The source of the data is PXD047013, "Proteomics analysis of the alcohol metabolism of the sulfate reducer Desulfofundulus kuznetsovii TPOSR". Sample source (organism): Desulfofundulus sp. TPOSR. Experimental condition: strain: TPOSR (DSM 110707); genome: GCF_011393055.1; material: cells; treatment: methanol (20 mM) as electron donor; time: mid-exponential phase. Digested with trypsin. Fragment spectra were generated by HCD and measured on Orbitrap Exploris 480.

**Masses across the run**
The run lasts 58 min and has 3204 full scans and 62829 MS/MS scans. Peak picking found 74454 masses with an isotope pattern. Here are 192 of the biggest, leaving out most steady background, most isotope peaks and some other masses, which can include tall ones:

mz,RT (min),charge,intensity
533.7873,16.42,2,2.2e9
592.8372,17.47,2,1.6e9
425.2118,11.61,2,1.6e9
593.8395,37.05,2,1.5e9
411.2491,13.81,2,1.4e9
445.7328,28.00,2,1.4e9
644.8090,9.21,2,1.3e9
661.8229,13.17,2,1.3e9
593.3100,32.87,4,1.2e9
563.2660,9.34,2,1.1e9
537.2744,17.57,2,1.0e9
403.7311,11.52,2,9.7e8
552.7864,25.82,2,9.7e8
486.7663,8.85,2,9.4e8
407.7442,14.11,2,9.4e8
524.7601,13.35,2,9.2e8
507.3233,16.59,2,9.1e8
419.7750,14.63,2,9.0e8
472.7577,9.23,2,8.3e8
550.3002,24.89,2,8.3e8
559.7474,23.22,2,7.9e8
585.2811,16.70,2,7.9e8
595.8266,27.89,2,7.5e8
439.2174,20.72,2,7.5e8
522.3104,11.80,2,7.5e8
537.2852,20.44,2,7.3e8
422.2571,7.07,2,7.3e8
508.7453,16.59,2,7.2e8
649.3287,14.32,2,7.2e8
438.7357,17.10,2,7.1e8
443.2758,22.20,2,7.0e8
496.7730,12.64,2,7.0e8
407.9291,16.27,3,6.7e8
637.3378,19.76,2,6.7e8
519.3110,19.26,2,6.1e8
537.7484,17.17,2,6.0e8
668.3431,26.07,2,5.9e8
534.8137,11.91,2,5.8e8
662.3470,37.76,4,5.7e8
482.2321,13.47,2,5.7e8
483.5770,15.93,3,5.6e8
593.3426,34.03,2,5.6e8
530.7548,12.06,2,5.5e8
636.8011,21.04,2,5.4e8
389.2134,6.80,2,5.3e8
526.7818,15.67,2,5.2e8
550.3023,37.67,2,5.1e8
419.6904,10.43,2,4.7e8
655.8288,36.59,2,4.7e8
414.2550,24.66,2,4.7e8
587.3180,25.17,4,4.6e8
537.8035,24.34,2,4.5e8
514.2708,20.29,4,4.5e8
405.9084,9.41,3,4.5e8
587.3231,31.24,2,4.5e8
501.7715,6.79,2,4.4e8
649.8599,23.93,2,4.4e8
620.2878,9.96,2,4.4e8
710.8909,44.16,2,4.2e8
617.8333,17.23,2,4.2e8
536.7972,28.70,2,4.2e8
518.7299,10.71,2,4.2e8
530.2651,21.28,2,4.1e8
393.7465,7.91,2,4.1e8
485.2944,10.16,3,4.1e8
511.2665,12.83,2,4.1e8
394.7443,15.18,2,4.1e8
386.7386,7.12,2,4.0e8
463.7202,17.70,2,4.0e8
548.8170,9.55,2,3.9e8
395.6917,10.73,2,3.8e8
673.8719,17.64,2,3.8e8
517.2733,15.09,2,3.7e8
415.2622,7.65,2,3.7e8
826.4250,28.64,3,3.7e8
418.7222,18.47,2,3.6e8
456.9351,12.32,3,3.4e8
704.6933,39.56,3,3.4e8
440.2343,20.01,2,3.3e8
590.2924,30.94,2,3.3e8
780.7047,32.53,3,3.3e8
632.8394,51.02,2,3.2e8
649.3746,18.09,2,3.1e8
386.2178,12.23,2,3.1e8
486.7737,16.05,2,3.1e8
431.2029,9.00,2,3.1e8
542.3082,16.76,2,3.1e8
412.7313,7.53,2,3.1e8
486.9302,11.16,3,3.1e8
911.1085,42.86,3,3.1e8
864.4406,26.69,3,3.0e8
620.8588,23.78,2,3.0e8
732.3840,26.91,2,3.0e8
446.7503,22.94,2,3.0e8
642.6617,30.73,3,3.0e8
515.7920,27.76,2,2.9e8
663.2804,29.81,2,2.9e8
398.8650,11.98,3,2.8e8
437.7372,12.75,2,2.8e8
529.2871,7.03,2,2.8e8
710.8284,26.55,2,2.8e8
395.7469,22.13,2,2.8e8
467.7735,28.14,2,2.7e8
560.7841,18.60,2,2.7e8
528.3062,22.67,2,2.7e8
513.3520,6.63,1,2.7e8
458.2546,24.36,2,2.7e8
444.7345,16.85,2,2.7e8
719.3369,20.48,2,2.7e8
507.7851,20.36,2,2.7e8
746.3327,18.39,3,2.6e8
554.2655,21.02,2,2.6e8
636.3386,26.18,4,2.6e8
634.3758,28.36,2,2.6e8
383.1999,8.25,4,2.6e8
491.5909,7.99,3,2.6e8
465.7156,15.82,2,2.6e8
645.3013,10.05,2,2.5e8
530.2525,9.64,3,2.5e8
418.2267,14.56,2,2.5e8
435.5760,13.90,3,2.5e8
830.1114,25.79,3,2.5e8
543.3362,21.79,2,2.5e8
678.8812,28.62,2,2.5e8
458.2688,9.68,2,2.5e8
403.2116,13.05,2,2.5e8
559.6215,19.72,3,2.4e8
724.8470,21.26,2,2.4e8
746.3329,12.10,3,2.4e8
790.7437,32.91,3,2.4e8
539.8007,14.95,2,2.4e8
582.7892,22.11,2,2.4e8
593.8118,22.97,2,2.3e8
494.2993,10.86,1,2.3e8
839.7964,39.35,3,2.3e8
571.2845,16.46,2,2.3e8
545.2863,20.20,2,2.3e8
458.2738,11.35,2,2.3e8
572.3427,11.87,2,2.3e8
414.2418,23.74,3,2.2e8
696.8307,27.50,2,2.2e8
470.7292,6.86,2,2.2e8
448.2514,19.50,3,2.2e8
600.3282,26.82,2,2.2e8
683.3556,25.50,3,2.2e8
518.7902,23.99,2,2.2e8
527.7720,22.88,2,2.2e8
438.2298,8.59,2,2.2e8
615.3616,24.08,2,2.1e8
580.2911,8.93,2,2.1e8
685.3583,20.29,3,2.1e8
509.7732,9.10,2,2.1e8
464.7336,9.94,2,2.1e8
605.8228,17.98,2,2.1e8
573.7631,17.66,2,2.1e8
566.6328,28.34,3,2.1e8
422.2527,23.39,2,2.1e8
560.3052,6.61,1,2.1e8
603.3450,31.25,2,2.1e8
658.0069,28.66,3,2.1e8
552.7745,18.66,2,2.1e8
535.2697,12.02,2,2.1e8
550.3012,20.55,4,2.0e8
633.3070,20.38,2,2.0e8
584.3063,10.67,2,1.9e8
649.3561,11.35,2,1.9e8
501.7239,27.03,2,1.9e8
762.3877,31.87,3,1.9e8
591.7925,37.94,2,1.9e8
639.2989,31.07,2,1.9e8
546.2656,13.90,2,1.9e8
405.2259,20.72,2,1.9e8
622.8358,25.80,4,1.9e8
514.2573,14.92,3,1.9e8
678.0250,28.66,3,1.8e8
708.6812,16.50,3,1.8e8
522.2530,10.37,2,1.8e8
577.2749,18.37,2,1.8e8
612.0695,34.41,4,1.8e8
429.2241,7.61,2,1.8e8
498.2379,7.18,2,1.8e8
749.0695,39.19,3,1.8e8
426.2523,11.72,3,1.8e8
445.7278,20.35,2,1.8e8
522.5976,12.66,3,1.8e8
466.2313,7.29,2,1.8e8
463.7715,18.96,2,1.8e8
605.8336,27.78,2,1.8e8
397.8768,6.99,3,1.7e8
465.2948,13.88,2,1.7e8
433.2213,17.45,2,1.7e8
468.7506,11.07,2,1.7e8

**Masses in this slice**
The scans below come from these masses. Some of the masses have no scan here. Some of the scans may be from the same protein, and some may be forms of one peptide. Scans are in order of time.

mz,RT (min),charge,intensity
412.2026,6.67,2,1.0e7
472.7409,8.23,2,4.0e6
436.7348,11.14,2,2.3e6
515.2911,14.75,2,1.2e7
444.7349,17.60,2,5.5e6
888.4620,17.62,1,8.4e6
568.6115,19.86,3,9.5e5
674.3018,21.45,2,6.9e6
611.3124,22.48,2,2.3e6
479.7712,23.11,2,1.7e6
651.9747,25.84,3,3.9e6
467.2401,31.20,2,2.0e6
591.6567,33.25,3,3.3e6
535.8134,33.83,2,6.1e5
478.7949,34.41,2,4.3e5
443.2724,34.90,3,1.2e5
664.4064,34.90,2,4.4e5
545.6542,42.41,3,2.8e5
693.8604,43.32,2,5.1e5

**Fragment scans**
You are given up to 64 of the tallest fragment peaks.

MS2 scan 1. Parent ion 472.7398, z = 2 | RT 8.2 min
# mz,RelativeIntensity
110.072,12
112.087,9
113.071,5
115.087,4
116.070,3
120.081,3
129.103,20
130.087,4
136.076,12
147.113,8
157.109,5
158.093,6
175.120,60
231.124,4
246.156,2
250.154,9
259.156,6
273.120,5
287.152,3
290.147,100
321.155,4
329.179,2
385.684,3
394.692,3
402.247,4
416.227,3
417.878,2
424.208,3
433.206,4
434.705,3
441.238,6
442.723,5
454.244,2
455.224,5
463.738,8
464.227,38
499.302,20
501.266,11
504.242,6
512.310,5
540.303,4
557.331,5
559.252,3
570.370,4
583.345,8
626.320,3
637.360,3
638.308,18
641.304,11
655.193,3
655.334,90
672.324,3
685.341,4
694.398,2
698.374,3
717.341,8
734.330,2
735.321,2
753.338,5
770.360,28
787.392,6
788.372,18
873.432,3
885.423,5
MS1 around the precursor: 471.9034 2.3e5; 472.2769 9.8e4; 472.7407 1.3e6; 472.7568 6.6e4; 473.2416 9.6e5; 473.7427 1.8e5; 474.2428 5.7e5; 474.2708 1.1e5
Identified fragments: 175.120 y1 +R, 290.147 y2 +D, 504.242 y4 +VD, 641.304 y5 +H, 321.155 y5^2+, 788.372 y6 +F, 394.692 y6^2+, 441.238 b3 +RFH, 540.303 b4 +V, 655.334 b5 +D, 770.360 b6 +D, 385.684 b6^2+, 157.109 y1-18, 158.093 y1-17, 273.120 y2-17, 287.152 b2-17, 424.208 b3-17, 638.308 b5-17, 753.338 b6-17, 512.310 a4, 463.738 p-18^2+, 464.227 p-17^2+, 110.072 immonium H, 112.087 immonium R-17, 120.081 immonium F
Putative peptide: RFHVDDR (very high)
From: Aconitase (SAMN02745219_01632, A0A1M6G4Z4, Desulfofundulus thermosubterraneus)

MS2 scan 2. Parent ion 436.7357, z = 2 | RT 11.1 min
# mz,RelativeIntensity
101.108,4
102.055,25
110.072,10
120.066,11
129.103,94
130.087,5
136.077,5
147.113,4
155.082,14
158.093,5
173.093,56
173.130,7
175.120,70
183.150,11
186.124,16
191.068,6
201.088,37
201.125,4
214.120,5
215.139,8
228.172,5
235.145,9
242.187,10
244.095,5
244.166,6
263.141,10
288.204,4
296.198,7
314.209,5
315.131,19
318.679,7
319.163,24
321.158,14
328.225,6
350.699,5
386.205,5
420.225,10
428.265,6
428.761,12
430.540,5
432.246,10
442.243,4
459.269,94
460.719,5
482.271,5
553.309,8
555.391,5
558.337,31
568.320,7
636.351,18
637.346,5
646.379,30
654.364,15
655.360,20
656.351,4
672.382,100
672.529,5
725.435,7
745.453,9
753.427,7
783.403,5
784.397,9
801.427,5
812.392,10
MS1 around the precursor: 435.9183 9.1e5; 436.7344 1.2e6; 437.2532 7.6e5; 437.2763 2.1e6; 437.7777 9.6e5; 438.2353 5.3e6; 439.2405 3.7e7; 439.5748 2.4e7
Identified fragments: 175.120 y1 +R, 288.204 y2 +L, 459.269 y4 +GN, 558.337 y5 +V, 672.382 y6 +N, 801.427 y7 +E, 201.088 b2 +AE, 315.131 b3 +N, 158.093 y1-17, 442.243 y4-17, 655.360 y6-17, 784.397 y7-17, 173.093 a2, 186.124 internal-NV-28, 214.120 internal-NV, 244.095 internal-EN, 102.055 immonium E
Putative peptide: AENVGNLR (very high)
From: Probable 6-oxopurine nucleoside phosphorylase (SAMN02745219_01221, A0A1M6EJX7, Desulfofundulus thermosubterraneus)

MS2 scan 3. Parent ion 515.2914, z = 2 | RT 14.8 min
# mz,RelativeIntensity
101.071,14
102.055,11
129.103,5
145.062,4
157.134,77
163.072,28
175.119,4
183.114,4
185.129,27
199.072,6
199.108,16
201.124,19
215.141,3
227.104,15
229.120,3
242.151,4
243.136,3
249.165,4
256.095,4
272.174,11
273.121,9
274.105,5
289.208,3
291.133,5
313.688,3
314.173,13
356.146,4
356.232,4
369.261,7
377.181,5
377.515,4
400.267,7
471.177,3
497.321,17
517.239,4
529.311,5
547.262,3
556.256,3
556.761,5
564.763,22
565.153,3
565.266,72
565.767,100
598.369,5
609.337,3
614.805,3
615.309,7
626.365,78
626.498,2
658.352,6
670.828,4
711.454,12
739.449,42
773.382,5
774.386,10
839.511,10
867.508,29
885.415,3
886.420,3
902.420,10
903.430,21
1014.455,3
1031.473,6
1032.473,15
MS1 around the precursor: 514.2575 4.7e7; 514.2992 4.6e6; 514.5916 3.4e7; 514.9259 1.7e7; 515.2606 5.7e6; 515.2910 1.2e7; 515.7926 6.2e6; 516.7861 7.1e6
Identified fragments: 163.072 y2 +SG, 291.133 y3 +Q, 369.261 b3 +RVL, 497.321 b4 +Q, 249.165 b4^2+, 626.365 b5 +E, 313.688 b5^2+, 739.449 b6 +I, 867.508 b7 +Q, 145.062 y2-18, 273.121 y3-18, 274.105 y3-17, 609.337 b5-17, 598.369 a5, 711.454 a6, 839.511 a7, 101.071 immonium Q, 102.055 immonium E
Putative peptide: RVLQEIQSG (very high)
From: Ketol-acid reductoisomerase (NADP(+)) (ilvC, A0A1M6E5V0, Desulfofundulus thermosubterraneus)

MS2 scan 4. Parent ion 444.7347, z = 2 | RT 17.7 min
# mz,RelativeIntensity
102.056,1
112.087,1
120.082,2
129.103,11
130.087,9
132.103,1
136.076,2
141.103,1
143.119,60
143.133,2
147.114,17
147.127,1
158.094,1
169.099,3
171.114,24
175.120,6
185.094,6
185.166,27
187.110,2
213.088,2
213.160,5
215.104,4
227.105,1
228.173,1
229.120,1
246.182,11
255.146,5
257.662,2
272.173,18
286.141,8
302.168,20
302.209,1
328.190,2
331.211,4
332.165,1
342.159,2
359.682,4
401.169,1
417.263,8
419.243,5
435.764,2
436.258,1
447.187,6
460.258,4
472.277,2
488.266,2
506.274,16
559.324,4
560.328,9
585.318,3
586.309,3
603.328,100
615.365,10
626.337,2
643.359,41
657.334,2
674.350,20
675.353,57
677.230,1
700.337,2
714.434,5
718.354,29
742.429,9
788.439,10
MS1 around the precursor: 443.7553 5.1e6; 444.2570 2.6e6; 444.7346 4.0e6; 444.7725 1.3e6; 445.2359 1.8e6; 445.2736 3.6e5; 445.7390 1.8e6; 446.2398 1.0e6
Identified fragments: 175.120 y1 +R, 272.173 y2 +P, 419.243 y3 +F, 506.274 y4 +S, 603.328 y5 +P, 302.168 y5^2+, 718.354 y6 +D, 359.682 y6^2+, 171.114 b2 +AV, 286.141 b3 +D, 158.094 y1-17, 255.146 y2-17, 488.266 y4-18, 585.318 y5-18, 143.119 a2, 185.094 internal-PS, 187.110 internal-VD-28, 213.088 internal-DP, 215.104 internal-VD, 447.187 internal-DPSF, 112.087 immonium R-17, 120.082 immonium F
Putative peptide: AVDPSFPR (very high)
From: Aconitase (SAMN02745219_01632, A0A1M6G4Z4, Desulfofundulus thermosubterraneus)

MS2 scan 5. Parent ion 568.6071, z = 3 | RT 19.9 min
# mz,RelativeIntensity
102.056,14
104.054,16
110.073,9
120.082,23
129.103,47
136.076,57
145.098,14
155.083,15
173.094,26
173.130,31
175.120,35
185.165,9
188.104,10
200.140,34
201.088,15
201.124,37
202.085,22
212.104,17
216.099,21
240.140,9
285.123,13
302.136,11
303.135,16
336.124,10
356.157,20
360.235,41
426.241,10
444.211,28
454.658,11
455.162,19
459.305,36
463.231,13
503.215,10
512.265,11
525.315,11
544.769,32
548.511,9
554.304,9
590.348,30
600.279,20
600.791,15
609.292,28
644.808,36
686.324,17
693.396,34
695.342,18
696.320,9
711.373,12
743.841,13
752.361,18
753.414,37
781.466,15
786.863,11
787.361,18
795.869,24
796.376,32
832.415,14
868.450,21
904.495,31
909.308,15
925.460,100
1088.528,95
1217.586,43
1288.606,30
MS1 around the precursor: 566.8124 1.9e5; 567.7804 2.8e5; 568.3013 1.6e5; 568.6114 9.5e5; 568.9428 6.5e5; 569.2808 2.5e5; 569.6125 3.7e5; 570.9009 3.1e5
Identified fragments: 175.120 y1 +R, 360.235 y3 +GK, 459.305 y4 +V, 590.348 y5 +M, 753.414 y6 +Y, 868.450 y7 +D, 925.460 y8 +G, 463.231 y8^2+, 1088.528 y9 +Y, 544.769 y9^2+, 609.292 y10^2+ +E, 1288.606 y11 +A, 644.808 y11^2+, 752.361 y13^2+ +NT, 795.869 y14^2+ +S, 201.124 b2 +IS, 600.279 y10-18^2+, 686.324 y12-18^2+, 743.841 y13-17^2+, 786.863 y14-18^2+, 787.361 y14-17^2+, 173.130 a2, 145.098 internal-TA-28, 155.083 internal-TA-18, 173.094 internal-TA, 188.104 internal-NT-28, 201.088 internal-AE, 202.085 internal-SN, 216.099 internal-NT, 302.136 internal-TAE, 336.124 internal-YGD, 102.056 immonium E, 104.054 immonium M, 136.076 immonium Y, 796.376 y14^2+ 13C
Putative peptide: ISNTAEYGDYMVGKR (high)
From: Ketol-acid reductoisomerase (NADP(+)) (ilvC, A0A1M6E5V0, Desulfofundulus thermosubterraneus)

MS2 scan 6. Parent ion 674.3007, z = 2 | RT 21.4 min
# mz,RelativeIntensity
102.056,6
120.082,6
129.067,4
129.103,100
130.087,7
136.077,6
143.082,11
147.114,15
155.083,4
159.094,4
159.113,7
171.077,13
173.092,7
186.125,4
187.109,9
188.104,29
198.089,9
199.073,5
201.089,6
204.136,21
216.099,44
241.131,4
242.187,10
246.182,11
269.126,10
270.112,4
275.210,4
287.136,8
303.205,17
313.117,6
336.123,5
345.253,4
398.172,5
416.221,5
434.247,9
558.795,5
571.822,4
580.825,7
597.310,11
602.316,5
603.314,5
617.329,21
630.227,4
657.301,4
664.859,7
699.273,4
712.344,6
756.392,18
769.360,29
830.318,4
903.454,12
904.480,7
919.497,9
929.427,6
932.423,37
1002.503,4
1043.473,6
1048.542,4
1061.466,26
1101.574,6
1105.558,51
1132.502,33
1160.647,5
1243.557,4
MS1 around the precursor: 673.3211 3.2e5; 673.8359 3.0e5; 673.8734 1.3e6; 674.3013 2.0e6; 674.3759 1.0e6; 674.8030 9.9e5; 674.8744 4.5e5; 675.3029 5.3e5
Identified fragments: 147.114 y1 +K, 204.136 y2 +G, 303.205 y3 +V, 434.247 y4 +M, 597.310 y5 +Y, 712.344 y6 +D, 769.360 y7 +G, 932.423 y8 +Y, 1061.466 y9 +E, 1132.502 y10 +A, 216.099 b2 +NT, 287.136 b3 +A, 129.103 y1-18, 130.087 y1-17, 186.125 y2-18, 187.109 y2-17, 198.089 b2-18, 199.073 b2-17, 269.126 b3-18, 270.112 b3-17, 398.172 b4-18, 188.104 a2, 155.083 internal-TA-18, 173.092 internal-TA, 201.089 internal-AE, 336.123 internal-YGD, 102.056 immonium E, 136.077 immonium Y
Putative peptide: NTAEYGDYMVGK (very high)
From: Ketol-acid reductoisomerase (NADP(+)) (ilvC, A0A1M6E5V0, Desulfofundulus thermosubterraneus)

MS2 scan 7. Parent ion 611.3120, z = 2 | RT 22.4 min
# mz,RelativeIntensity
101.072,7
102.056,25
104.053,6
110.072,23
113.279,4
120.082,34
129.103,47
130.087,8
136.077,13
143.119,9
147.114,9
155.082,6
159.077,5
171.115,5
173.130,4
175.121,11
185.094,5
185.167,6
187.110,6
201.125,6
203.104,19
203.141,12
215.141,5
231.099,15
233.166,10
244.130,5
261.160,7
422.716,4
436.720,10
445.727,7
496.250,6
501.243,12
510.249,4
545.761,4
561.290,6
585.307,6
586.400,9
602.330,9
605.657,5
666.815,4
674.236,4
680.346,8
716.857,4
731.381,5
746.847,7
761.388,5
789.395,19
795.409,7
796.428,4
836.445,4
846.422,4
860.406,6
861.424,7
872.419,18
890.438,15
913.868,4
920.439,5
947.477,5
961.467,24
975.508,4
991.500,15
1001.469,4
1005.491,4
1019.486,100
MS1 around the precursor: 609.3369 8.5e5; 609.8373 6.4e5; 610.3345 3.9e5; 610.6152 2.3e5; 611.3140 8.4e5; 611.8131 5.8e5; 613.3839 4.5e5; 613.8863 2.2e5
Identified fragments: none made
Putative peptide: none found

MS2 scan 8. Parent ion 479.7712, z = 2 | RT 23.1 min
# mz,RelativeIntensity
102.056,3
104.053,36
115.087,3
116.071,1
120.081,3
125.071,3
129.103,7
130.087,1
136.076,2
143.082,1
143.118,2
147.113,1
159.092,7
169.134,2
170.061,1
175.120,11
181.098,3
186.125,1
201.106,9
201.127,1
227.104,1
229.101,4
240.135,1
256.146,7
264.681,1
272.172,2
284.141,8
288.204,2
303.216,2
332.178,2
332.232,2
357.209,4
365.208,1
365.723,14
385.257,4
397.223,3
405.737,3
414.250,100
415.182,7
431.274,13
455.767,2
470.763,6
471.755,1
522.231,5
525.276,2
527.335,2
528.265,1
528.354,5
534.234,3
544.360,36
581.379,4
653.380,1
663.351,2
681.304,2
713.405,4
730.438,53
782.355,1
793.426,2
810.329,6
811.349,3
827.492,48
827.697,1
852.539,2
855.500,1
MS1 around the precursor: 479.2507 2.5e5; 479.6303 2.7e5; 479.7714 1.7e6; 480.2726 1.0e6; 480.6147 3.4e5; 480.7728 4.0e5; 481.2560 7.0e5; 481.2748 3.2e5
Identified fragments: 175.120 y1 +R, 303.216 y2 +K, 431.274 y3 +Q, 544.360 y4 +L, 730.438 y5 +W, 365.723 y5^2+, 827.492 y6 +P, 414.250 y6^2+, 229.101 b2 +MP, 415.182 b3 +W, 528.265 b4 +L, 527.335 y4-17, 357.209 y5-17^2+, 405.737 y6-17^2+, 201.106 a2, 470.763 p-18^2+, 256.146 internal-PW-28, 284.141 internal-PW, 397.223 internal-PWL, 653.380 internal-PWLQK, 104.053 immonium M, 159.092 immonium W
Putative peptide: MPWLQKR (very high)
From: Ketol-acid reductoisomerase (NADP(+)) (ilvC, A0A1M6E5V0, Desulfofundulus thermosubterraneus)

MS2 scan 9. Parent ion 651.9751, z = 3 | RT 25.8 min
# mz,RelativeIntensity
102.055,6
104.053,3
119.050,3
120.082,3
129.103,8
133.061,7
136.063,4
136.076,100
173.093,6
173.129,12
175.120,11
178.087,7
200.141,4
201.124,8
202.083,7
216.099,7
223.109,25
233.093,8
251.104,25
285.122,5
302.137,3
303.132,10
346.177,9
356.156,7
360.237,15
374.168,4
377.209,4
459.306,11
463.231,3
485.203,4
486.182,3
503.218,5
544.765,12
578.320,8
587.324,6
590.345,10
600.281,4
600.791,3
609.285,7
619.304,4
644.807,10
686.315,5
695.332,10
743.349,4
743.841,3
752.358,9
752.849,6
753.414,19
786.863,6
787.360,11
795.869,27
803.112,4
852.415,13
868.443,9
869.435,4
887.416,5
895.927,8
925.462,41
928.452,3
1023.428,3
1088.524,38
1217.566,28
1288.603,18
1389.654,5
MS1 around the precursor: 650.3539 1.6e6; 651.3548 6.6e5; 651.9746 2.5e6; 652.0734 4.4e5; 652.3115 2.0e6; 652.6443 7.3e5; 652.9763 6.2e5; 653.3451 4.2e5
Against scan 5, the neutral mass is about 250.10 Da heavier. Shared peaks include scan 5's y8^2+, y9, y9^2+, y10^2+, y11, y11^2+, y13^2+ and y14^2+.
Identified fragments: 175.120 y1 +R, 360.237 y3 +GK, 459.306 y4 +V, 590.345 y5 +M, 753.414 y6 +Y, 377.209 y6^2+, 868.443 y7 +D, 925.462 y8 +G, 463.231 y8^2+, 1088.524 y9 +Y, 544.765 y9^2+, 1217.566 y10 +E, 609.285 y10^2+, 1288.603 y11 +A, 644.807 y11^2+, 1389.654 y12 +T, 695.332 y12^2+, 752.358 y13^2+ +N, 795.869 y14^2+ +S, 852.415 y15^2+ +I, 895.927 y16^2+ +S, 251.104 b2 +YS, 600.281 y10-18^2+, 743.349 y13-18^2+, 743.841 y13-17^2+, 786.863 y14-18^2+, 787.360 y14-17^2+, 887.416 y16-17^2+, 233.093 b2-18, 346.177 b3-18, 223.109 a2, 173.093 internal-TA, 173.129 internal-SI-28, 201.124 internal-SI, 202.083 internal-SN, 216.099 internal-NT, 285.122 internal-SNT-18, 302.137 internal-TAE, 303.132 internal-SNT, 374.168 internal-SNTA, 102.055 immonium E, 104.053 immonium M, 136.076 immonium Y
Putative peptide: YSISNTAEYGDYMVGKR (very high)
From: Ketol-acid reductoisomerase (NADP(+)) (ilvC, A0A1M6E5V0, Desulfofundulus thermosubterraneus)

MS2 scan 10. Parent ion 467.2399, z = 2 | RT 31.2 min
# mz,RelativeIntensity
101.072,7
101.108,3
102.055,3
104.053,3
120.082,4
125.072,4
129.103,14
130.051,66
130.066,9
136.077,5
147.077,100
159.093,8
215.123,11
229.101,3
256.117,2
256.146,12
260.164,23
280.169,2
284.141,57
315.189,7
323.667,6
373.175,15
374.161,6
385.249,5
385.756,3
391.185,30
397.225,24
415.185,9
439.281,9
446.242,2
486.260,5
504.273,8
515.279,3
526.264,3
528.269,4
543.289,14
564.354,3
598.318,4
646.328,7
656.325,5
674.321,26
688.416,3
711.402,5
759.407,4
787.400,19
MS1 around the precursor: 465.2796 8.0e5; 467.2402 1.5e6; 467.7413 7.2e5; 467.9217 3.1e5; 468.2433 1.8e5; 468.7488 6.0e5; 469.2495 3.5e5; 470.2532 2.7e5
Identified fragments: 147.077 y1 +Q, 260.164 y2 +L, 446.242 y3 +W, 543.289 y4 +P, 391.185 b3 +KMM, 674.321 b5 +PW, 787.400 b6 +L, 130.051 y1-17, 526.264 y4-17, 373.175 b3-18, 374.161 b3-17, 101.108 a1, 646.328 a5, 759.407 a6, 229.101 internal-MP, 256.146 internal-PW-28, 284.141 internal-PW, 397.225 internal-PWL, 415.185 internal-MPW, 528.269 internal-MPWL, 101.072 immonium Q, 104.053 immonium M, 159.093 immonium W
Putative peptide: KMMPWLQ (high)
From: Ketol-acid reductoisomerase (NADP(+)) (ilvC, A0A1M6E5V0, Desulfofundulus thermosubterraneus)

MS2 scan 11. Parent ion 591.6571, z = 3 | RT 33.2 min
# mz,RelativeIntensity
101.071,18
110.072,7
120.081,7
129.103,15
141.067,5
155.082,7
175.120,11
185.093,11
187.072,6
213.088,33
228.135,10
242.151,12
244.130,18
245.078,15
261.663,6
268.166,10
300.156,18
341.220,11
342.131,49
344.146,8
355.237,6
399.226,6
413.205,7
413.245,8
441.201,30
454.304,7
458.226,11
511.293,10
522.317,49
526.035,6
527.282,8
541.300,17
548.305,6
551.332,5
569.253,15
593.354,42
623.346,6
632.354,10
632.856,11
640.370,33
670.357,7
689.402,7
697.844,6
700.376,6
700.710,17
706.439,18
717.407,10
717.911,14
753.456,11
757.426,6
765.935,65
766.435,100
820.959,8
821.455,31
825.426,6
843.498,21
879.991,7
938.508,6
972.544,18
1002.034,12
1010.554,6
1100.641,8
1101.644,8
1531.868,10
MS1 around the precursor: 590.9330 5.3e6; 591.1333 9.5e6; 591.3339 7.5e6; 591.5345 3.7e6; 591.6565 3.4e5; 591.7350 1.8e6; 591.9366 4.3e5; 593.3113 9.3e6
Identified fragments: none made
Putative peptide: no reliable match

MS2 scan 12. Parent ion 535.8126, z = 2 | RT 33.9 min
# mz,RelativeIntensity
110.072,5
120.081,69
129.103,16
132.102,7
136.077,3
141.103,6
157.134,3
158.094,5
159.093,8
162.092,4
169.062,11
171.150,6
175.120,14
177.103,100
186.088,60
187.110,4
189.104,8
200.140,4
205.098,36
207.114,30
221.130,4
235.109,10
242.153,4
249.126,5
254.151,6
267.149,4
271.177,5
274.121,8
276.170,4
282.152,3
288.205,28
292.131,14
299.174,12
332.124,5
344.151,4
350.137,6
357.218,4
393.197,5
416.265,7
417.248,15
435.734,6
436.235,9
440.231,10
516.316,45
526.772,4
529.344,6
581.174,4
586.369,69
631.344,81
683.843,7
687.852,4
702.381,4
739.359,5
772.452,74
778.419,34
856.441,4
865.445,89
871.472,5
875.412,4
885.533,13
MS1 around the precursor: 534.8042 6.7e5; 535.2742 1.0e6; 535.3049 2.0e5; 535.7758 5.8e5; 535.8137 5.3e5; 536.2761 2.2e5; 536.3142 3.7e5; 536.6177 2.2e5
Identified fragments: 132.102 y1 +L, 416.265 y3 +RQ, 529.344 y4 +L, 586.369 y5 +G, 772.452 y6 +W, 885.533 y7 +I, 186.088 b2 +AN, 299.174 b3 +I, 242.153 y2-18, 169.062 b2-17, 158.094 a2, 271.177 a3, 159.093 immonium W
Putative peptide: ANIWGLRQL (very high)
From: Probable 6-oxopurine nucleoside phosphorylase (SAMN02745219_01221, A0A1M6EJX7, Desulfofundulus thermosubterraneus)

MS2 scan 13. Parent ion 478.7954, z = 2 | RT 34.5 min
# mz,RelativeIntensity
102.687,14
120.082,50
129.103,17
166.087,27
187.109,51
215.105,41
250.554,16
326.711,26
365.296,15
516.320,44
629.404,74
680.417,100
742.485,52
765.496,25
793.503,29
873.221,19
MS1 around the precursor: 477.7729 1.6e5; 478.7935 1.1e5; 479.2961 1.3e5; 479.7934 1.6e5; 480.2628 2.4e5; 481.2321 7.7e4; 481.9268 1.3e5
Identified fragments: 516.320 y4, 629.404 y5 +L, 742.485 y6 +I, 215.105 b2 +DV, 187.109 a2
Putative peptide: DVILEVLR (high)
From: Aconitase (SAMN02745219_01632, A0A1M6G4Z4, Desulfofundulus thermosubterraneus)

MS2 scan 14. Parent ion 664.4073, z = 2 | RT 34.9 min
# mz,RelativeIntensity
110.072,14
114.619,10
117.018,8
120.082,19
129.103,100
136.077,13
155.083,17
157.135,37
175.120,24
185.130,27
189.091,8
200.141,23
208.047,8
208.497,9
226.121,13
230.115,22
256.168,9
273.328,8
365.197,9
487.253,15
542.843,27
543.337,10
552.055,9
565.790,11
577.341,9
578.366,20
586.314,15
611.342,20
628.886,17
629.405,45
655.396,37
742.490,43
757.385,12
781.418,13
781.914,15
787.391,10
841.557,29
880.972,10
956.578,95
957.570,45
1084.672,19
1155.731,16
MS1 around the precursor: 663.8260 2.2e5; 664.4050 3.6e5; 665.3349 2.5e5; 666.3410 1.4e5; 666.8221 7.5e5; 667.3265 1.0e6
Relative to scan 13, the neutral mass is about 371.22 Da heavier. Recurring here: that scan's y5 and y6. Moved by the same mass: scan 13's b2 to 586.314 (b6 here).
Identified fragments: 175.120 y1 +R, 629.405 y5, 742.490 y6 +I, 841.557 y7 +V, 956.578 y8 +D, 1084.672 y9 +K, 542.843 y9^2+, 1155.731 y10 +A, 578.366 y10^2+, 628.886 y11^2+ +T, 487.253 b5, 586.314 b6 +V, 577.341 b11^2+, 155.083 b2-18, 226.121 b3-18, 655.396 p-18^2+, 200.141 internal-AK
Putative peptide: ATAKDVILEVLR (very high)
From: Aconitase (SAMN02745219_01632, A0A1M6G4Z4, Desulfofundulus thermosubterraneus)

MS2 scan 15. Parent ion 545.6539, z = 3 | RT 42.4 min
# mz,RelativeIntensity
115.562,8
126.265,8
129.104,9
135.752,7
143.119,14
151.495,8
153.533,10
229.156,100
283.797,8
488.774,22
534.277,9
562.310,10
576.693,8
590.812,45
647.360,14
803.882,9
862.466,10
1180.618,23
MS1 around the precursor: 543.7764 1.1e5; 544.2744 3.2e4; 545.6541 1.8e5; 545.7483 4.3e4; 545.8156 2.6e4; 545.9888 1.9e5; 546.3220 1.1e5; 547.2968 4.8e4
Identified fragments: 229.156 y2 +PI, 488.774 b8^2+, 562.310 b9^2+ +F, 1180.618 b10 +G, 590.812 b10^2+, 647.360 b11^2+ +I
Putative peptide: IHRDNLINFGILPI (low) / IHRDNLINFGILPL (very low)
Mass alone cannot separate the I and L versions.
From: Aconitase (SAMN02745219_01632, A0A1M6G4Z4, Desulfofundulus thermosubterraneus)

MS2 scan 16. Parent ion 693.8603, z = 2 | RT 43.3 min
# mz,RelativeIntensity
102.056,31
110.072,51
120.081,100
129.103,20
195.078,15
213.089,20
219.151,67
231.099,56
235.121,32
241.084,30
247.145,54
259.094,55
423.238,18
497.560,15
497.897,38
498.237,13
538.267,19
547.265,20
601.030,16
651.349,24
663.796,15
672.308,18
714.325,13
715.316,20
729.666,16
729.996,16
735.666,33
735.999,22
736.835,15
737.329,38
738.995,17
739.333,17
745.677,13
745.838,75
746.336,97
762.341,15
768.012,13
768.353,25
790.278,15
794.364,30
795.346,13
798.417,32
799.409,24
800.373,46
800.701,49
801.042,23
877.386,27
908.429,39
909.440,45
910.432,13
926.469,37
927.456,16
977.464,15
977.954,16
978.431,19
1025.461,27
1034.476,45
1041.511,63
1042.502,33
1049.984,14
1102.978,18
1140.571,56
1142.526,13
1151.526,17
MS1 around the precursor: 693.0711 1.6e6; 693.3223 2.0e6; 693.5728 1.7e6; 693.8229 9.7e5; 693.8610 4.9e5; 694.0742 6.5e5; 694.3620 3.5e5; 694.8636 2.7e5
Identified fragments: 423.238 y3 +FTR, 538.267 y4 +D, 651.349 y5 +L, 798.417 y6 +F, 926.469 y7 +Q, 1041.511 y8 +D, 1140.571 y9 +V, 247.145 b2 +VF, 909.440 y7-17, 219.151 a2, 120.081 immonium F
Putative peptide: VFVDQFLDFTR (very high)
From: Probable 6-oxopurine nucleoside phosphorylase (SAMN02745219_01221, A0A1M6EJX7, Desulfofundulus thermosubterraneus)

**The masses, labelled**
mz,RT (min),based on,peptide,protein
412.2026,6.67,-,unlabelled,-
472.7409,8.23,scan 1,RFHVDDR,Aconitase (A0A1M6G4Z4)
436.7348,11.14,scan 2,AENVGNLR,Probable 6-oxopurine nucleoside phosphorylase (A0A1M6EJX7)
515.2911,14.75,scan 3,RVLQEIQSG,ilvC
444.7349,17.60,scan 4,AVDPSFPR,Aconitase (A0A1M6G4Z4)
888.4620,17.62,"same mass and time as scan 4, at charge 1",AVDPSFPR,Aconitase (A0A1M6G4Z4)
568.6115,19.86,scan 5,ISNTAEYGDYMVGKR,ilvC
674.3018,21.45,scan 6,NTAEYGDYMVGK,ilvC
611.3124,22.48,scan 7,unlabelled,-
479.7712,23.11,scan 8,MPWLQKR,ilvC
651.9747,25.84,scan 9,YSISNTAEYGDYMVGKR,ilvC
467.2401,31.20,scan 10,KMMPWLQ,ilvC
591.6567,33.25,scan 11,unlabelled,-
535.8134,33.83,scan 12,ANIWGLRQL,Probable 6-oxopurine nucleoside phosphorylase (A0A1M6EJX7)
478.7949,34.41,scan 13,DVILEVLR,Aconitase (A0A1M6G4Z4)
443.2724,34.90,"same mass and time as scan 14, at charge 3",ATAKDVILEVLR,Aconitase (A0A1M6G4Z4)
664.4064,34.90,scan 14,ATAKDVILEVLR,Aconitase (A0A1M6G4Z4)
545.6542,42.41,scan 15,IHRDNLINFGILPI (I or L uncertain),Aconitase (A0A1M6G4Z4)
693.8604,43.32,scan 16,VFVDQFLDFTR,Probable 6-oxopurine nucleoside phosphorylase (A0A1M6EJX7)

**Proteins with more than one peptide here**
- Scans 1, 4, 13, 14 and 15: 5 peptides of Aconitase (SAMN02745219_01632, A0A1M6G4Z4, Desulfofundulus thermosubterraneus). These scans cover residues 169-180, 426-432, 506-513 and 558-571 of its 640 residues.
- Scans 2, 12 and 16: 3 peptides of Probable 6-oxopurine nucleoside phosphorylase (SAMN02745219_01221, A0A1M6EJX7, Desulfofundulus thermosubterraneus). These scans cover residues 66-74, 98-108 and 224-231 of its 260 residues.
- Scans 3, 5, 6, 8, 9 and 10: 6 peptides of Ketol-acid reductoisomerase (NADP(+)) (ilvC, A0A1M6E5V0, Desulfofundulus thermosubterraneus). These scans cover residues 249-265, 277-285 and 323-331 of its 331 residues.